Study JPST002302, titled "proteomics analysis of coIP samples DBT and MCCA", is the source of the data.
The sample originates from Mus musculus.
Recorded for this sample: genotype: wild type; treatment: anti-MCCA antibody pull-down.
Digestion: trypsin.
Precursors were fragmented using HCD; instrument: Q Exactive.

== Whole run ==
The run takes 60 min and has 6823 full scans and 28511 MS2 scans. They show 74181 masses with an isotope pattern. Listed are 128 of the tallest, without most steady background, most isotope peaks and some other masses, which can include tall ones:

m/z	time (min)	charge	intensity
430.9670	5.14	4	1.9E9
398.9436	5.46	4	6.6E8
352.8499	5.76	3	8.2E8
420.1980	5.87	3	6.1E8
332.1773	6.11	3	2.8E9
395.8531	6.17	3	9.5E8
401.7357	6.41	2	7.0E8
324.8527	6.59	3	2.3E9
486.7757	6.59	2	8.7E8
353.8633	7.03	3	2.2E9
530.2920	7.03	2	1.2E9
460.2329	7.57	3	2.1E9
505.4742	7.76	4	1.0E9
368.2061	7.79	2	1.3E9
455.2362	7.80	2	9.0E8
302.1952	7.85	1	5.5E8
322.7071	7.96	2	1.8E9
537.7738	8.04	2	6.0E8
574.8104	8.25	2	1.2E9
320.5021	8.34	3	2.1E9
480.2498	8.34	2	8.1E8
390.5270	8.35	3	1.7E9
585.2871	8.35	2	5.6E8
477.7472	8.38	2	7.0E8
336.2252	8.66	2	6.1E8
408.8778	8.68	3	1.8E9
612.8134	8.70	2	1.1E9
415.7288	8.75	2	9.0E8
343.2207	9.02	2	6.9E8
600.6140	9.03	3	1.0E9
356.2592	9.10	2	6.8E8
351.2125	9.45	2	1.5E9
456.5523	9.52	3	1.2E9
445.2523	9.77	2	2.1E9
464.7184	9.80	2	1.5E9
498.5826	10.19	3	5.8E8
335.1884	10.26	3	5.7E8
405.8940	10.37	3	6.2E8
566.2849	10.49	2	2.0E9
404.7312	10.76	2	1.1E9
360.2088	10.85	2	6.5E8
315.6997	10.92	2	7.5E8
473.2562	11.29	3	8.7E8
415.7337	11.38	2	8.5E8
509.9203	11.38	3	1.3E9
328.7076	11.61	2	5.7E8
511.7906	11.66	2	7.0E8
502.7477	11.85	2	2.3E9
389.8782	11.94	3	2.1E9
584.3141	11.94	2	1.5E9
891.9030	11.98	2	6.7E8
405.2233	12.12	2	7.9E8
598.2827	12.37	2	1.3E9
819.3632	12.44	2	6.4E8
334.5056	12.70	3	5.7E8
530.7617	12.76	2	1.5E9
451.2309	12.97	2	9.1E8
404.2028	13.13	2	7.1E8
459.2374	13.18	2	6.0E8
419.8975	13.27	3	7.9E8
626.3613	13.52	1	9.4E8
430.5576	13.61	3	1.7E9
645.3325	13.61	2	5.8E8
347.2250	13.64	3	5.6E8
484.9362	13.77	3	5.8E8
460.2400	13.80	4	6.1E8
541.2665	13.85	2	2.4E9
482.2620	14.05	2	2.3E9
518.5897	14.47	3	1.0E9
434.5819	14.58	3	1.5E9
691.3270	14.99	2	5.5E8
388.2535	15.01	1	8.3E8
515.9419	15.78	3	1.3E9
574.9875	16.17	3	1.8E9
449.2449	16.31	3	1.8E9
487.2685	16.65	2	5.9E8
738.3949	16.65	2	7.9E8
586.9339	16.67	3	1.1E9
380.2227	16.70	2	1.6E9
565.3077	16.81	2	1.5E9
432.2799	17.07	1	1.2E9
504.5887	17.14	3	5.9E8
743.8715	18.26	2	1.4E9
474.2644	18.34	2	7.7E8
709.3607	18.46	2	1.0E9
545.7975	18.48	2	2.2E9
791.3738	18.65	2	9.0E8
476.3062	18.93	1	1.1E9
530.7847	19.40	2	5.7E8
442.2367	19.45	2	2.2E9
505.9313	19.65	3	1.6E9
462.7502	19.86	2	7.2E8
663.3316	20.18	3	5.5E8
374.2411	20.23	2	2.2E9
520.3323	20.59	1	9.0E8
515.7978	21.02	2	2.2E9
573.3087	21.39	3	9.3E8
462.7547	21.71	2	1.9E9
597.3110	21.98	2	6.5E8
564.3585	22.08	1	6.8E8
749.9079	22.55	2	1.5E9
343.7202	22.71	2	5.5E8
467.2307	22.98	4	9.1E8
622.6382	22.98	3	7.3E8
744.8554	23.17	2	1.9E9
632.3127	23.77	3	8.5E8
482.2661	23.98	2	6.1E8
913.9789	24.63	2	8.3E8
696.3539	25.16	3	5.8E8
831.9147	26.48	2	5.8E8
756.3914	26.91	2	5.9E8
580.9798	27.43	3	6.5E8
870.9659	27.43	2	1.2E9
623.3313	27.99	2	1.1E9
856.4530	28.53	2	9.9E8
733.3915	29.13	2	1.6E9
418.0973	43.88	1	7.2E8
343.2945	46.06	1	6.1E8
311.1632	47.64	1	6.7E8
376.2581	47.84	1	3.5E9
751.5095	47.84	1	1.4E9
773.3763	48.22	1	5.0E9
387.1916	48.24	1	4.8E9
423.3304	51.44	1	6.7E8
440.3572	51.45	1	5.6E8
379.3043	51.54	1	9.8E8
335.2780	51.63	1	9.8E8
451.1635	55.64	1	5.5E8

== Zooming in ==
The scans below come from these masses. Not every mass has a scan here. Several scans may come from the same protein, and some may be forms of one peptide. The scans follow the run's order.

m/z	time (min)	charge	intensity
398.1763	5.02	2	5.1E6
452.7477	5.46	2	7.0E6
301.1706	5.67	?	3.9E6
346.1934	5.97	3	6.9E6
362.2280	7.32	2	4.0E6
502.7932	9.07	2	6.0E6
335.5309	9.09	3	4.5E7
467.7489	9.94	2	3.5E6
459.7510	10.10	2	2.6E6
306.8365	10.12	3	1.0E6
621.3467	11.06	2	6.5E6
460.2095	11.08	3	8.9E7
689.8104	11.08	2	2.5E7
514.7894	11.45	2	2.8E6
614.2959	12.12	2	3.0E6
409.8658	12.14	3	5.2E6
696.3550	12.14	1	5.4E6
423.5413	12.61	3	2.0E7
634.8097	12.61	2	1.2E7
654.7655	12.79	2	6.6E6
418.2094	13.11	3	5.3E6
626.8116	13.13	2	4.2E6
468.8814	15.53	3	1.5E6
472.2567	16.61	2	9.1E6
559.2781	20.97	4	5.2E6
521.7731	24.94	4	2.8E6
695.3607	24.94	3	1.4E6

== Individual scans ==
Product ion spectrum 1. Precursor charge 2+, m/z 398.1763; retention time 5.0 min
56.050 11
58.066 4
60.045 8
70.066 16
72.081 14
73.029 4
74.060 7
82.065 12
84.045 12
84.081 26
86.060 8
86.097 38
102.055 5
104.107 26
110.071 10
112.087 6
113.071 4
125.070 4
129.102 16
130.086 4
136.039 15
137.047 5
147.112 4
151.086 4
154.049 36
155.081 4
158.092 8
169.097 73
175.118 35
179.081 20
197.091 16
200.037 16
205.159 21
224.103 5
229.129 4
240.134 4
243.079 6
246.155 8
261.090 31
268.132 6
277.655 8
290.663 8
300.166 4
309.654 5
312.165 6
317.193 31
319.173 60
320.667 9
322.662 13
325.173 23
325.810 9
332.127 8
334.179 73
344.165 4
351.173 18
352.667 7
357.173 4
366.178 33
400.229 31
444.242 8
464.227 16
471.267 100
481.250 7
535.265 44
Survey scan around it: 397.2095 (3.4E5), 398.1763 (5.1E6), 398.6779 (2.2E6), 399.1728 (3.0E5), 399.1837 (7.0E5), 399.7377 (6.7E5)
Candidate: (ac)-SMAM(ox)AAR
Assignment confidence: 0.85
Close rivals: none
From: Myosin-9 (Myh9, Q8VDD5)
Peak annotations: 471.267 is y5-CH4SO, 535.265 is y5, 175.118 is y1, 366.178 is precursor-CH4SO^2, 400.229 is y4-CH4SO, 317.193 is y3, 261.090 is b2, 464.227 is y4, 158.092 is y1-NH3, 60.045 is Imm-S, 246.155 is y2, 332.127 is b3, 243.079 is b2-H2O, 268.132 is y5^2, 112.087 is Imm-R-NH3, 102.055 is a1, 224.103 is y4-NH3^2, 300.166 is y3-NH3, 229.129 is y2-NH3

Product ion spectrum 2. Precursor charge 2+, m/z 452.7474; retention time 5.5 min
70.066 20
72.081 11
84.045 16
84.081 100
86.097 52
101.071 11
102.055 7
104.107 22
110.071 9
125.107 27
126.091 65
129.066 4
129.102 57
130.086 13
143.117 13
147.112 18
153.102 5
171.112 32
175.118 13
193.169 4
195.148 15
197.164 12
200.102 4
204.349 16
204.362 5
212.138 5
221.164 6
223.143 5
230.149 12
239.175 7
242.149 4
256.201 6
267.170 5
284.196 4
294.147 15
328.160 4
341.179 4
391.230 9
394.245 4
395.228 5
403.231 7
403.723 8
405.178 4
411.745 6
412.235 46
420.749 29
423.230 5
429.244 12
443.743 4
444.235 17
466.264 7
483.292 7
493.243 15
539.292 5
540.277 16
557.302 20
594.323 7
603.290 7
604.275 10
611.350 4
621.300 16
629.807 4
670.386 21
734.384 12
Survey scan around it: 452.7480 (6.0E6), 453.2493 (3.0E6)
Candidate: (ac)-KLQAQM(ox)K
Assignment confidence: 0.90
Close rivals: none
From: Myosin-9 (Myh9, Q8VDD5) (or a close relative)
Peak annotations: 84.081 is Imm-K-NH3, 129.102 is y1-H2O, 86.097 is Imm-L/I, 171.112 is b1, 420.749 is precursor-CH4SO^2, 670.386 is y6-CH4SO, 557.302 is y5-CH4SO, 147.112 is y1, 444.235 is precursor-NH3^2, 621.300 is y5, 84.045 is Imm-Q-NH3, 493.243 is y4, 294.147 is y2, 130.086 is y1-NH3, 143.117 is a1, 230.149 is y2-CH4SO, 734.384 is y6, 429.244 is y4-CH4SO, 101.071 is Imm-Q, 604.275 is y5-NH3, 594.323 is b5-NH3, 466.264 is b4-NH3, 483.292 is b4, 256.201 is a2, 395.228 is b3-NH3, 267.170 is b2-NH3, 328.160 is internal QAQ, 242.149 is b4^2, 443.743 is precursor-H2O^2, 405.178 is y3-NH3, 611.350 is b5, 394.245 is b3-H2O, 284.196 is b2

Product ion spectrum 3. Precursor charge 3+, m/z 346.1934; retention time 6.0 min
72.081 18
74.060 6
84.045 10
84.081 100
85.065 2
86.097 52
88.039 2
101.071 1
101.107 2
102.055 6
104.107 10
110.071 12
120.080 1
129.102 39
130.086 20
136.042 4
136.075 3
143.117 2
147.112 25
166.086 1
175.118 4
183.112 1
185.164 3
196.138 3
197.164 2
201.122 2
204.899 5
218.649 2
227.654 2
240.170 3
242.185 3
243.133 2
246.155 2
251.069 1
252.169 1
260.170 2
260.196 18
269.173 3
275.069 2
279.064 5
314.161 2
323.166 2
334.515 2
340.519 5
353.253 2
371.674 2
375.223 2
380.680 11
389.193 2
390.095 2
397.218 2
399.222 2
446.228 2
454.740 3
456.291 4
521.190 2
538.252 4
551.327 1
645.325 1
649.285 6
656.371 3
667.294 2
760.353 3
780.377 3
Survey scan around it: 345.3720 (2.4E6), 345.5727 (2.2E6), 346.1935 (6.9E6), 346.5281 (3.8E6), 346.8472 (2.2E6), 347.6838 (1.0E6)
Candidate: KKLEM(diox)DLK
Assignment confidence: 0.90
Close rivals: none
From: Myosin-9 (Myh9, Q8VDD5)
Peak annotations: 84.081 is Imm-K-NH3, 86.097 is Imm-L/I, 129.102 is b2^2, 147.112 is y1, 130.086 is y1-NH3, 260.196 is y2, 380.680 is b6-NH3^2, 84.045 is Imm-E-H2O, 649.285 is y5-H2O, 102.055 is Imm-E, 74.060 is y1^2, 340.519 is precursor-NH3^3, 279.064 is internal M(diox)D, 538.252 is y4, 242.185 is y2-H2O, 454.740 is y7^2, 240.170 is b2-NH3, 760.353 is b6-NH3, 780.377 is y6, 667.294 is y5, 88.039 is Imm-D, 375.223 is y3, 101.107 is a1, 243.133 is internal LE, 323.166 is b5-NH3^2, 521.190 is internal LEM(diox)D, 446.228 is y7-NH3^2, 353.253 is b3-NH3, 389.193 is b6^2, 251.069 is internal M(diox)D-CO, 645.325 is b5-NH3

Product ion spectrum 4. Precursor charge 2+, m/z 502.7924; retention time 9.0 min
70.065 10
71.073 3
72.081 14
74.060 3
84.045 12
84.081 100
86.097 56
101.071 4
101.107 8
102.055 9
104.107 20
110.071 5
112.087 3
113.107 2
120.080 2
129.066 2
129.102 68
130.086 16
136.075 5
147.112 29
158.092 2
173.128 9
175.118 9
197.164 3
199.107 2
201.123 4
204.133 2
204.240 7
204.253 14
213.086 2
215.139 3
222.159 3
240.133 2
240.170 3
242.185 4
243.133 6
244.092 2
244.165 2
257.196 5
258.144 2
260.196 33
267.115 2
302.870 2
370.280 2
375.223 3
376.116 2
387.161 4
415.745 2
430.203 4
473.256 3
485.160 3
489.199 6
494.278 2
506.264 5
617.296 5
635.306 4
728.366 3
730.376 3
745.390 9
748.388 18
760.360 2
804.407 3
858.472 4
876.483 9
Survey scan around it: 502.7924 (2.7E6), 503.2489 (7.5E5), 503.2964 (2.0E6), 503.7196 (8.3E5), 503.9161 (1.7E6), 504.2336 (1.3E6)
Compared with scan 3, the neutral mass is about 31.99 Da lighter. Shared peaks include scan 3's y1, y2 and y3. Moved by the same mass: that scan's y4 to 506.264, y5 to 635.306, y6 to 748.388.
Candidate: KKLEMDLK
Assignment confidence: 0.99
Close rivals: none
From: Myosin-9 (Myh9, Q8VDD5)
Peak annotations: 84.081 is Imm-K-NH3, 129.102 is y1-H2O, 86.097 is Imm-L/I, 260.196 is y2, 147.112 is y1, 748.388 is y6, 130.086 is y1-NH3, 84.045 is Imm-E-H2O, 102.055 is Imm-E, 745.390 is b6, 876.483 is y7, 101.107 is a1, 489.199 is internal LEMD, 506.264 is y4, 617.296 is y5-H2O, 257.196 is b2, 635.306 is y5, 242.185 is y2-H2O, 858.472 is b7, 240.170 is b2-NH3, 730.376 is y6-H2O, 728.366 is b6-NH3, 375.223 is y3, 494.278 is precursor-NH3^2, 376.116 is internal EMD, 370.280 is b3

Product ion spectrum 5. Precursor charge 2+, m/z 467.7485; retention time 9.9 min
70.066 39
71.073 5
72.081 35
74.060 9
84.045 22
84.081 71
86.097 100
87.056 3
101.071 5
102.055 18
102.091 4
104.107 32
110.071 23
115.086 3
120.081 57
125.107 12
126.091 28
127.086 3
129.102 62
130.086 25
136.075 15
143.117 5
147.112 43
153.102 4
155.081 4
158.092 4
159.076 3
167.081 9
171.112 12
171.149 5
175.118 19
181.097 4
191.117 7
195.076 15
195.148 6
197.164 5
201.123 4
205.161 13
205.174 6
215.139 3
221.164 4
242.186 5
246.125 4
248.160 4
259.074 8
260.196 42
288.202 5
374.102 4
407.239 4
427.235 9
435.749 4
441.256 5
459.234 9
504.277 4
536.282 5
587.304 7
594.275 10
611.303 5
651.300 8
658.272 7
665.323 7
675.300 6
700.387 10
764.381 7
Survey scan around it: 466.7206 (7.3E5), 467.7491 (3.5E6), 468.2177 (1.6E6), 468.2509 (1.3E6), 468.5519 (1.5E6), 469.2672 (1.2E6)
Compared with scan 4, the neutral mass is about 70.09 Da lighter. The peaks in common include scan 4's y1 and y2. Shifted by that mass: scan 4's b6 to 675.300 (b5 here).
Candidate: (ac)-KLEM(ox)DLK
Assignment confidence: 0.90
Close rivals: none
From: Myosin-9 (Myh9, Q8VDD5)
Peak annotations: 86.097 is Imm-L/I, 84.081 is Imm-K-NH3, 129.102 is y1-H2O, 147.112 is y1, 260.196 is y2, 130.086 is y1-NH3, 84.045 is Imm-E-H2O, 102.055 is Imm-E, 171.112 is b1, 700.387 is y6-CH4SO, 459.234 is precursor-NH3^2, 651.300 is y5, 764.381 is y6, 658.272 is b5-NH3, 587.304 is y5-CH4SO, 675.300 is b5, 143.117 is a1, 242.186 is y2-H2O, 611.303 is b5-CH4SO, 435.749 is precursor-CH4SO^2

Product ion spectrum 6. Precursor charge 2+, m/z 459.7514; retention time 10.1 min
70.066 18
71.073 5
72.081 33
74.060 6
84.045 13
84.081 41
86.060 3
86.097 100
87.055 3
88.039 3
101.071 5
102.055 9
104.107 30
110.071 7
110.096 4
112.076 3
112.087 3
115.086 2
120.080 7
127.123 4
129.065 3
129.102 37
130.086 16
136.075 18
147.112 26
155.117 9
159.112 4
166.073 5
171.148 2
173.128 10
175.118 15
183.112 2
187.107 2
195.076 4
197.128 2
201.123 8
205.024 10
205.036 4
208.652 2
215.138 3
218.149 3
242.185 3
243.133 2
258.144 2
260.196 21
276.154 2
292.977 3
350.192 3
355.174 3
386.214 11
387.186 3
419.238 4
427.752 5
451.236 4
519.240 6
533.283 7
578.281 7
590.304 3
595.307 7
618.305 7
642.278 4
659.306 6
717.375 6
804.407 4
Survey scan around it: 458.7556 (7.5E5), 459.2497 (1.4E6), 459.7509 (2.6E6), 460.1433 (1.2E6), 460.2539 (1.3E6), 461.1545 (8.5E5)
Candidate: LSVVDQEK with an M+1 precursor
Assignment confidence: 0.90
Close rivals: none
From: Beta-enolase (Eno3, P21550)
Peak annotations: 86.097 is Imm-L/I, 84.081 is Imm-K-NH3, 129.102 is y1-H2O, 72.081 is Imm-V, 147.112 is y1, 130.086 is y1-NH3, 84.045 is Imm-E-H2O, 173.128 is a2, 102.055 is Imm-E, 201.123 is b2, 618.305 is y5, 519.240 is y4, 717.375 is y6, 101.071 is Imm-Q, 804.407 is y7, 88.039 is Imm-D, 387.186 is y3-NH3, 183.112 is b2-H2O, 276.154 is y2, 258.144 is y2-H2O

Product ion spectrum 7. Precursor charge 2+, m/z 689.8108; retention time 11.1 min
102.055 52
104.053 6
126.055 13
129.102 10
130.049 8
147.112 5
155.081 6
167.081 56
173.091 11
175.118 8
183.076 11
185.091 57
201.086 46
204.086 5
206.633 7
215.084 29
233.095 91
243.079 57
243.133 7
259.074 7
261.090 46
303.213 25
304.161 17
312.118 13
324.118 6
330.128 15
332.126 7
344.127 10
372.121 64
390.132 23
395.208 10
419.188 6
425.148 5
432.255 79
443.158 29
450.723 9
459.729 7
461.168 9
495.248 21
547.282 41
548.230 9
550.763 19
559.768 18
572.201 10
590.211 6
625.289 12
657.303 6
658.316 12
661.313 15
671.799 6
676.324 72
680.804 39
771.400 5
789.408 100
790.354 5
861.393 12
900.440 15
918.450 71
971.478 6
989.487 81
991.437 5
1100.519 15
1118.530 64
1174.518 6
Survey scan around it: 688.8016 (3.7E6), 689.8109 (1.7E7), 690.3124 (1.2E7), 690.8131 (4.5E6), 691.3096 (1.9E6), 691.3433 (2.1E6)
Candidate: EMEAELEDERK
Assignment confidence: 0.99
Close rivals: none
From: Myosin-9 (Myh9, Q8VDD5)
Peak annotations: 789.408 is y6, 233.095 is a2, 989.487 is y8, 432.255 is y3, 676.324 is y5, 918.450 is y7, 372.121 is b3-H2O, 1118.530 is y9, 243.079 is b2-H2O, 102.055 is a1, 201.086 is internal EA, 261.090 is b2, 547.282 is y4, 680.804 is precursor-H2O^2, 443.158 is b4-H2O, 303.213 is y2, 390.132 is b3, 495.248 is y8^2, 550.763 is y9-H2O^2, 559.768 is y9^2, 900.440 is y7-H2O, 330.128 is internal EAE, 1100.519 is y9-H2O, 312.118 is internal EAE-H2O, 658.316 is y5-H2O, 625.289 is y10^2, 173.091 is internal EA-CO, 183.076 is internal EA-H2O, 129.102 is y1-H2O, 572.201 is b5-H2O, 395.208 is y6^2, 450.723 is y7-H2O^2, 461.168 is b4, 459.729 is y7^2, 332.126 is internal MEA, 243.133 is internal EL, 590.211 is b5, 971.478 is y8-H2O, 104.053 is Imm-M, 147.112 is y1, 771.400 is y6-H2O

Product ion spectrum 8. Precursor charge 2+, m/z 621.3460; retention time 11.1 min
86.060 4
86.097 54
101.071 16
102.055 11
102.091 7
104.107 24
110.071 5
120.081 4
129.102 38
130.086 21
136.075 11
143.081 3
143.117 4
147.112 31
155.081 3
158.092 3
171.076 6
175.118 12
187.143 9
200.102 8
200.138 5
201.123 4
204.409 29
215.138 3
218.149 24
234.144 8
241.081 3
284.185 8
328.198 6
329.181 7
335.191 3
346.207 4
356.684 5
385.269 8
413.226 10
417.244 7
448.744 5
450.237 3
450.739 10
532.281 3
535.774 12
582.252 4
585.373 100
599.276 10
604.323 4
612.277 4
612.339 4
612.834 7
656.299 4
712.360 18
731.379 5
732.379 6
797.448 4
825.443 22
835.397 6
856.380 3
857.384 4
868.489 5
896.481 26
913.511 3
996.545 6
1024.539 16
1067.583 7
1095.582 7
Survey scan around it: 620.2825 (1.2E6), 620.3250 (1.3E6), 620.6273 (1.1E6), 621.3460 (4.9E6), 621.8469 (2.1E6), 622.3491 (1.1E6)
Candidate: (+26)-ASREEILAQAK
Assignment confidence: 0.65
Close rivals: none
From: Myosin-9 (Myh9, Q8VDD5), if the peptide is right
Peak annotations: 86.097 is Imm-L/I, 129.102 is y1-H2O, 147.112 is y1, 896.481 is b8, 218.149 is y2, 825.443 is b7, 130.086 is y1-NH3, 712.360 is b6, 1024.539 is b9, 101.071 is Imm-Q, 102.055 is Imm-E, 413.226 is b7^2, 599.276 is b5, 200.102 is internal AQ, 329.181 is y3-NH3, 417.244 is y4, 1067.583 is a10, 612.834 is precursor-NH3^2, 1095.582 is b10, 996.545 is a9, 328.198 is y3-H2O, 448.744 is b8^2, 200.138 is y2-H2O, 868.489 is a8, 356.684 is b6^2, 201.123 is y2-NH3, 612.339 is precursor-H2O^2, 582.252 is b5-NH3, 797.448 is a7, 346.207 is y3

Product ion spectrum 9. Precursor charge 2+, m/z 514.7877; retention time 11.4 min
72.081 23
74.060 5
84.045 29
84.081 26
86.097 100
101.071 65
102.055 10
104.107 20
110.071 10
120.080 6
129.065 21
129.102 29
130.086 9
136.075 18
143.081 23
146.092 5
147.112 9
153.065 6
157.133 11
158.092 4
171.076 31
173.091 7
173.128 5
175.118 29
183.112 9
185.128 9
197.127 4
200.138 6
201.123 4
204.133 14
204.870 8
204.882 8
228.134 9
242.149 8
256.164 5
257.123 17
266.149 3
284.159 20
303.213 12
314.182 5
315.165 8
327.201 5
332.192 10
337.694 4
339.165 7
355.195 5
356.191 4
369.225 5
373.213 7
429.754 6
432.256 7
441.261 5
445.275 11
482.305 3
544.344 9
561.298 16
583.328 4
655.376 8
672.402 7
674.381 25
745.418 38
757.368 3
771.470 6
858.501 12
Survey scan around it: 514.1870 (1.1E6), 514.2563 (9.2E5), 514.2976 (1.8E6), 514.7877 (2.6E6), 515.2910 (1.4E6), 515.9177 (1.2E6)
Candidate: (ac)-GALALEEKR
Assignment confidence: 0.75
Close rivals: none
From: Myosin-9 (Myh9, Q8VDD5), if the peptide is right
Peak annotations: 86.097 is Imm-L/I, 745.418 is y6, 171.076 is b2, 175.118 is y1, 84.045 is Imm-E-H2O, 84.081 is Imm-K-NH3, 674.381 is y5, 143.081 is a2, 284.159 is b3, 561.298 is y4, 303.213 is y2, 858.501 is y7, 157.133 is internal AL-CO, 102.055 is Imm-E, 185.128 is internal AL, 373.213 is y6^2, 432.256 is y3, 153.065 is b2-H2O, 429.754 is y7^2, 327.201 is a4, 355.195 is b4, 256.164 is a3, 158.092 is y1-NH3, 337.694 is y5^2, 266.149 is b3-H2O

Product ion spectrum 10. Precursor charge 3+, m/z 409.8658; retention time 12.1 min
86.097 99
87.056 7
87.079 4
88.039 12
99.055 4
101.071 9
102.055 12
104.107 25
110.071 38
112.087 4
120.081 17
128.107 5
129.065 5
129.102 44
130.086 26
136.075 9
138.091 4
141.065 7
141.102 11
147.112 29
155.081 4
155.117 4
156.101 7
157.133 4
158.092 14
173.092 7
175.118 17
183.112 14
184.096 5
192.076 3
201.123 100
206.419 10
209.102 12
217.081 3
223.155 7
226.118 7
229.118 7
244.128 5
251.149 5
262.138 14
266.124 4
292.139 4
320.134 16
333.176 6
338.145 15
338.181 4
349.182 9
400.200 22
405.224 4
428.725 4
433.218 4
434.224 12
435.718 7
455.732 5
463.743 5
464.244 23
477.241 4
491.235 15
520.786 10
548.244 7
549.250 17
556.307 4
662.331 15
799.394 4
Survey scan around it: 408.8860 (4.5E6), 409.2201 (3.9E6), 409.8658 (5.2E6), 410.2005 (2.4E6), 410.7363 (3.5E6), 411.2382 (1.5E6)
Candidate: DLEAHIDTAN(deam)K
Assignment confidence: 0.99
Close rivals: none
From: Myosin-9 (Myh9, Q8VDD5)
Peak annotations: 201.123 is a2, 86.097 is Imm-L/I, 129.102 is y1-H2O, 110.071 is Imm-H, 147.112 is y1, 130.086 is y1-NH3, 400.200 is y7^2, 549.250 is y5, 320.134 is internal EAH-H2O, 338.145 is internal EAH, 491.235 is y9-H2O^2, 662.331 is y6, 262.138 is y2, 209.102 is y4-NH3^2, 434.224 is y4, 88.039 is a1, 102.055 is Imm-E, 229.118 is b2, 223.155 is internal HI-CO, 435.718 is y8^2, 173.092 is internal TA, 548.244 is b5-H2O, 333.176 is y3, 251.149 is internal HI, 244.128 is y2-H2O, 799.394 is y7, 155.081 is internal TA-H2O, 266.124 is y5-H2O^2, 217.081 is internal DT

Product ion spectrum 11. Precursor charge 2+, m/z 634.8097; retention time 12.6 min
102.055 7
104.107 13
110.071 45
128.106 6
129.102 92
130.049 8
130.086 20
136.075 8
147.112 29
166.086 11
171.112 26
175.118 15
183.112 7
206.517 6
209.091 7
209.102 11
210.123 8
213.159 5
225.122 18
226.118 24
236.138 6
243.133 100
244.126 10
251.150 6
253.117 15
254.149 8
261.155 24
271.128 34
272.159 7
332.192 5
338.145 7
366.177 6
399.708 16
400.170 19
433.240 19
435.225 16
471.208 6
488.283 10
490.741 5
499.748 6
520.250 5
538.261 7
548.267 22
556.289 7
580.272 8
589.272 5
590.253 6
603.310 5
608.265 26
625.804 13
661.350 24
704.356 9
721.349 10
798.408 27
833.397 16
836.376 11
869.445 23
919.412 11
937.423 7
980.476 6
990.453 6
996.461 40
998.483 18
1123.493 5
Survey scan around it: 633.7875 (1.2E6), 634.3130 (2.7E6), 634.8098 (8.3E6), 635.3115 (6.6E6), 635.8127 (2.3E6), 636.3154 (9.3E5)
Candidate: (ac)-DLEAHIDTANK
Assignment confidence: 0.85
Close rivals: none
From: Myosin-9 (Myh9, Q8VDD5)
Peak annotations: 243.133 is a2, 129.102 is y1-H2O, 110.071 is Imm-H, 271.128 is b2, 147.112 is y1, 798.408 is y7, 608.265 is b5, 661.350 is y6, 261.155 is y2, 869.445 is y8, 548.267 is y5, 130.086 is y1-NH3, 400.170 is b3, 433.240 is y4, 998.483 is y9, 399.708 is y7^2, 435.225 is y8^2, 253.117 is b2-H2O, 625.804 is precursor-H2O^2, 836.376 is b7, 209.102 is internal AH, 919.412 is b8-H2O, 244.126 is y2-NH3, 721.349 is b6, 130.049 is a1, 580.272 is a5, 338.145 is internal EAH, 102.055 is Imm-E, 937.423 is b8, 556.289 is y10^2, 366.177 is internal HID, 980.476 is y9-H2O, 590.253 is b5-H2O, 251.150 is internal HI, 990.453 is b9-H2O, 471.208 is b4, 499.748 is y9^2, 332.192 is y3, 490.741 is y9-H2O^2

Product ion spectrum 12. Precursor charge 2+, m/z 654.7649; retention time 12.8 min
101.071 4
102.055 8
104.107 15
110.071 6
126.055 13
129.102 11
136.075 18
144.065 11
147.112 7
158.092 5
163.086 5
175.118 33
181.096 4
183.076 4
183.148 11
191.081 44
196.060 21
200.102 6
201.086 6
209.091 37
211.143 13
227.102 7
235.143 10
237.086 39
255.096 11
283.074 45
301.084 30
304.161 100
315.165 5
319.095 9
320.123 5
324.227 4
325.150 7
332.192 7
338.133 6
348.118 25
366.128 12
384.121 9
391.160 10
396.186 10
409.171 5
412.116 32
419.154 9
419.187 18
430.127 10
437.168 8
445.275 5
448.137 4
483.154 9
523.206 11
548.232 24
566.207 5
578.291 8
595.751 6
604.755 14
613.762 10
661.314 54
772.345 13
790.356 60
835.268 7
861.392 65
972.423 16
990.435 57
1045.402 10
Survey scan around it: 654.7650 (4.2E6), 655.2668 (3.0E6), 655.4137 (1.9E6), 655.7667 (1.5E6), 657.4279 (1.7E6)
Candidate: (ac)-EM(ox)EAELEDER
Assignment confidence: 0.85
Close rivals: none
From: Myosin-9 (Myh9, Q8VDD5)
Peak annotations: 304.161 is y2, 861.392 is y7, 790.356 is y6, 990.435 is y8, 661.314 is y5, 175.118 is y1, 301.084 is b2-H2O, 548.232 is y4, 419.187 is y3, 972.423 is y8-H2O, 772.345 is y6-H2O, 255.096 is b2-CH4SO, 144.065 is a1, 430.127 is b3-H2O, 319.095 is b2, 102.055 is Imm-E, 201.086 is internal EA, 158.092 is y1-NH3, 183.076 is internal EA-H2O, 448.137 is b3

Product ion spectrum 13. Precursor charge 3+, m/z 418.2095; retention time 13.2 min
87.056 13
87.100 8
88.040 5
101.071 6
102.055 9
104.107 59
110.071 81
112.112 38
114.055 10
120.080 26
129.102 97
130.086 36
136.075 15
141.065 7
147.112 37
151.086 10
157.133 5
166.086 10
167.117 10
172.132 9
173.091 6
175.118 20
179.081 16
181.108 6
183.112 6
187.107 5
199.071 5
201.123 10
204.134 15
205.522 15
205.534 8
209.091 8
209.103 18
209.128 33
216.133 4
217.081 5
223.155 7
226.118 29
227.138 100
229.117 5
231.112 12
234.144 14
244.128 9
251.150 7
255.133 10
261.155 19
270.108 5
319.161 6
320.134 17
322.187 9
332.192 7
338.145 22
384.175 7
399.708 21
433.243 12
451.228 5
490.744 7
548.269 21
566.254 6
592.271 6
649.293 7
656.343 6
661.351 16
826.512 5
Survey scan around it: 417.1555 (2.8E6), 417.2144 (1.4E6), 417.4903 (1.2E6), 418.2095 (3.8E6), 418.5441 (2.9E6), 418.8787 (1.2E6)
Relative to scan 11, the neutral mass is about 16.00 Da lighter. Shared peaks include that scan's y1, y2, y3, y4, y5, y6 and y7^2. Shifted by that mass: that scan's b2 to 255.133, b3 to 384.175, b5 to 592.271.
Candidate: (+26)-DLEAHIDTANK
Assignment confidence: 0.85
Close rivals: none
From: Myosin-9 (Myh9, Q8VDD5)
Peak annotations: 227.138 is a2, 129.102 is y1-H2O, 110.071 is Imm-H, 147.112 is y1, 130.086 is y1-NH3, 338.145 is internal EAH, 399.708 is y7^2, 548.269 is y5, 261.155 is y2, 320.134 is internal EAH-H2O, 661.351 is y6, 87.056 is Imm-N, 433.243 is y4, 255.133 is b2, 114.055 is a1, 322.187 is internal AHI, 102.055 is Imm-E, 244.128 is y2-NH3, 332.192 is y3, 384.175 is b3, 490.744 is y9-H2O^2, 592.271 is b5, 88.040 is Imm-D, 451.228 is internal LEAH

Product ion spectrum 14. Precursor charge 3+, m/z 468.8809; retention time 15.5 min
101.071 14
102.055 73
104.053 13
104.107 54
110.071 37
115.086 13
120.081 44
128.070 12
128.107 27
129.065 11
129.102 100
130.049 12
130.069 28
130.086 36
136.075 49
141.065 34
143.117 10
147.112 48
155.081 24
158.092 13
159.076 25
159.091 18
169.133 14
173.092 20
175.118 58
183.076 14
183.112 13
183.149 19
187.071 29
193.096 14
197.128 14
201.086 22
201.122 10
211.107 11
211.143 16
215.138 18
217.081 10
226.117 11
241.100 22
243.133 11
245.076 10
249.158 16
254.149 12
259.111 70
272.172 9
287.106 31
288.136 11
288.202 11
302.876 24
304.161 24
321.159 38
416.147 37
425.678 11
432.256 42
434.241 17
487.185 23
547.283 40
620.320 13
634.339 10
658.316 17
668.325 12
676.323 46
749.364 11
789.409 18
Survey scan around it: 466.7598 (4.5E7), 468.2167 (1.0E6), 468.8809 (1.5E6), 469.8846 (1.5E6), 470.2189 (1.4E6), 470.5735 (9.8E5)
Against scan 7, the neutral mass is about 26.01 Da heavier. Recurring here: that scan's y1, y3, y4, y5 and y6. Moved by the same mass: that scan's b2 to 287.106, b3 to 416.147, b4 to 487.185.
Candidate: (+26)-EMEAELEDERK
Assignment confidence: 0.90
Close rivals: none
From: Myosin-9 (Myh9, Q8VDD5)
Peak annotations: 129.102 is y1-H2O, 102.055 is Imm-E, 259.111 is a2, 147.112 is y1, 676.323 is y5, 432.256 is y3, 547.283 is y4, 416.147 is b3, 130.086 is y1-NH3, 287.106 is b2, 487.185 is b4, 789.409 is y6, 658.316 is y5-H2O, 104.053 is Imm-M, 128.070 is a1

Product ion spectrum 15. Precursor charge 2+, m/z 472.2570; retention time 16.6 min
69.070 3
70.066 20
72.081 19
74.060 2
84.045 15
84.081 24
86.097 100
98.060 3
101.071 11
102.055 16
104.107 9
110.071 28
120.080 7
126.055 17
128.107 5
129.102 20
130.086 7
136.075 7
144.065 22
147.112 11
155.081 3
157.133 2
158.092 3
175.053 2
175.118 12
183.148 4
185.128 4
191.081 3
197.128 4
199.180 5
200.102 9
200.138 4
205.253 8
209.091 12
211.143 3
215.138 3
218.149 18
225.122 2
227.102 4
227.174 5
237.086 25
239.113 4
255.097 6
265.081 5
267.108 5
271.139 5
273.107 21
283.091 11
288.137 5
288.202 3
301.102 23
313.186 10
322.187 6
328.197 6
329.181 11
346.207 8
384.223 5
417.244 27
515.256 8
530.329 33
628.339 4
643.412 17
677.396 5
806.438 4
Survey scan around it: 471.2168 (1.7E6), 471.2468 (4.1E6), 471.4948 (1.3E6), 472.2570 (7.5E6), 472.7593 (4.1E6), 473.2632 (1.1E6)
Candidate: (ac)-EEILAQAK
Assignment confidence: 0.90
Close rivals: none
From: Myosin-9 (Myh9, Q8VDD5)
Peak annotations: 86.097 is Imm-L/I, 530.329 is y5, 417.244 is y4, 84.081 is Imm-K-NH3, 301.102 is b2, 144.065 is a1, 273.107 is a2, 129.102 is y1-H2O, 218.149 is y2, 643.412 is y6, 102.055 is Imm-E, 84.045 is Imm-E-H2O, 283.091 is b2-H2O, 101.071 is Imm-Q, 329.181 is y3-NH3, 147.112 is y1, 313.186 is internal LAQ, 200.102 is internal AQ, 346.207 is y3, 130.086 is y1-NH3, 328.197 is y3-H2O, 227.174 is internal IL, 384.223 is internal LAQA, 199.180 is internal IL-CO, 271.139 is internal AQA, 200.138 is y2-H2O, 185.128 is internal LA, 157.133 is internal LA-CO

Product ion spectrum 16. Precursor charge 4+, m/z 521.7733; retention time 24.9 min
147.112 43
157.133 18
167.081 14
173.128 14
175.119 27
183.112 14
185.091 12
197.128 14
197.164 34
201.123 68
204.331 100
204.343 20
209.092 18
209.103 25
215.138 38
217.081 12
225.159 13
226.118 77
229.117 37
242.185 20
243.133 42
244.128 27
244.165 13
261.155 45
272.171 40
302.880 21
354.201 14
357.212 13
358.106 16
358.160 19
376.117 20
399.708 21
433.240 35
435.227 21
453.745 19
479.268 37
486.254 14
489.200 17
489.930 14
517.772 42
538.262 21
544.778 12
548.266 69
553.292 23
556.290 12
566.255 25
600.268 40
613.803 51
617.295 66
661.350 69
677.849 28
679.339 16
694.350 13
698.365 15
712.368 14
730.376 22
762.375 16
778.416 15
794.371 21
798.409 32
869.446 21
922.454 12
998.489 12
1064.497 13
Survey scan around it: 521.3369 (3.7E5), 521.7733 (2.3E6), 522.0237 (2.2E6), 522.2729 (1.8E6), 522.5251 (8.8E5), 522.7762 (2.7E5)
Compared with scan 11, the neutral mass is about 815.46 Da heavier. The peaks in common include that scan's y5, y6, y7, y7^2, y8, y8^2, y9 and y10^2.
Candidate: KLEMDLKDLEAHIDTANK
Assignment confidence: 0.99
Close rivals: none
From: Myosin-9 (Myh9, Q8VDD5)
Peak annotations: 661.350 is y6, 548.266 is y5, 617.295 is b5, 613.803 is y11^2, 261.155 is y2, 147.112 is y1, 600.268 is b5-NH3, 433.240 is y4, 798.409 is y7, 677.849 is y12^2, 244.128 is y2-NH3, 730.376 is b6, 399.708 is y7^2, 435.227 is y8^2, 869.446 is y8, 242.185 is b2, 376.117 is internal EMD, 358.160 is internal DLE, 489.200 is internal LEMD, 358.106 is internal EMD-H2O, 489.930 is y13^3, 354.201 is b3-NH3, 712.368 is b12^2, 486.254 is internal KDLE, 225.159 is b2-NH3, 357.212 is internal DLK, 998.489 is y9, 556.290 is y10^2

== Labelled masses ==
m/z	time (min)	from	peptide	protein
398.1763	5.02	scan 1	(ac)-SMAM(ox)AAR	Myh9
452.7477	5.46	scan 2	(ac)-KLQAQM(ox)K	Myh9 (or a close relative)
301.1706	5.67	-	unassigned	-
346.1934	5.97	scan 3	KKLEM(diox)DLK	Myh9
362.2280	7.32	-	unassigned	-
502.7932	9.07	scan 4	KKLEMDLK	Myh9
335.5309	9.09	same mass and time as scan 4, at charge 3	KKLEMDLK	Myh9
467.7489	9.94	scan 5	(ac)-KLEM(ox)DLK	Myh9
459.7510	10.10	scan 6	LSVVDQEK with an M+1 precursor	Eno3
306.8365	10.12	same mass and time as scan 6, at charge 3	LSVVDQEK with an M+1 precursor	Eno3
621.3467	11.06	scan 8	(+26)-ASREEILAQAK (uncertain)	Myh9, if the peptide is right
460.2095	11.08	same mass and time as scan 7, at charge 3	EMEAELEDERK	Myh9
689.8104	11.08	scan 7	EMEAELEDERK	Myh9
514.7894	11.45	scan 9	(ac)-GALALEEKR (uncertain)	Myh9, if the peptide is right
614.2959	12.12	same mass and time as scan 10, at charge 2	DLEAHIDTAN(deam)K	Myh9
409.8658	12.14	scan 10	DLEAHIDTAN(deam)K	Myh9
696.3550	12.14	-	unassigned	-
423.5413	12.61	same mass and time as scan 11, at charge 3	(ac)-DLEAHIDTANK	Myh9
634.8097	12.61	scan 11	(ac)-DLEAHIDTANK	Myh9
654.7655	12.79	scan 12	(ac)-EM(ox)EAELEDER	Myh9
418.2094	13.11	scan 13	(+26)-DLEAHIDTANK	Myh9
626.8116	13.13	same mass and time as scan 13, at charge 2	(+26)-DLEAHIDTANK	Myh9
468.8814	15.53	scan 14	(+26)-EMEAELEDERK	Myh9
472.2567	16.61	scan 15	(ac)-EEILAQAK	Myh9
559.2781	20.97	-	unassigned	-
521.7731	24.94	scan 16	KLEMDLKDLEAHIDTANK	Myh9
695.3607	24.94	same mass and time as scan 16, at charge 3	KLEMDLKDLEAHIDTANK	Myh9

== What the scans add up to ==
- Scans 1, 2, 3, 4, 5, 7, 10, 11, 12, 13, 14, 15 and 16: 9 peptides of Myosin-9 (Myh9, Q8VDD5). These scans cover residues 1593-1603, 1606-1631, 1642-1648 and 1662-1669 of its 1960 residues. 1 of the peptides could also come from a close relative. Scans 8 and 9 may belong here too.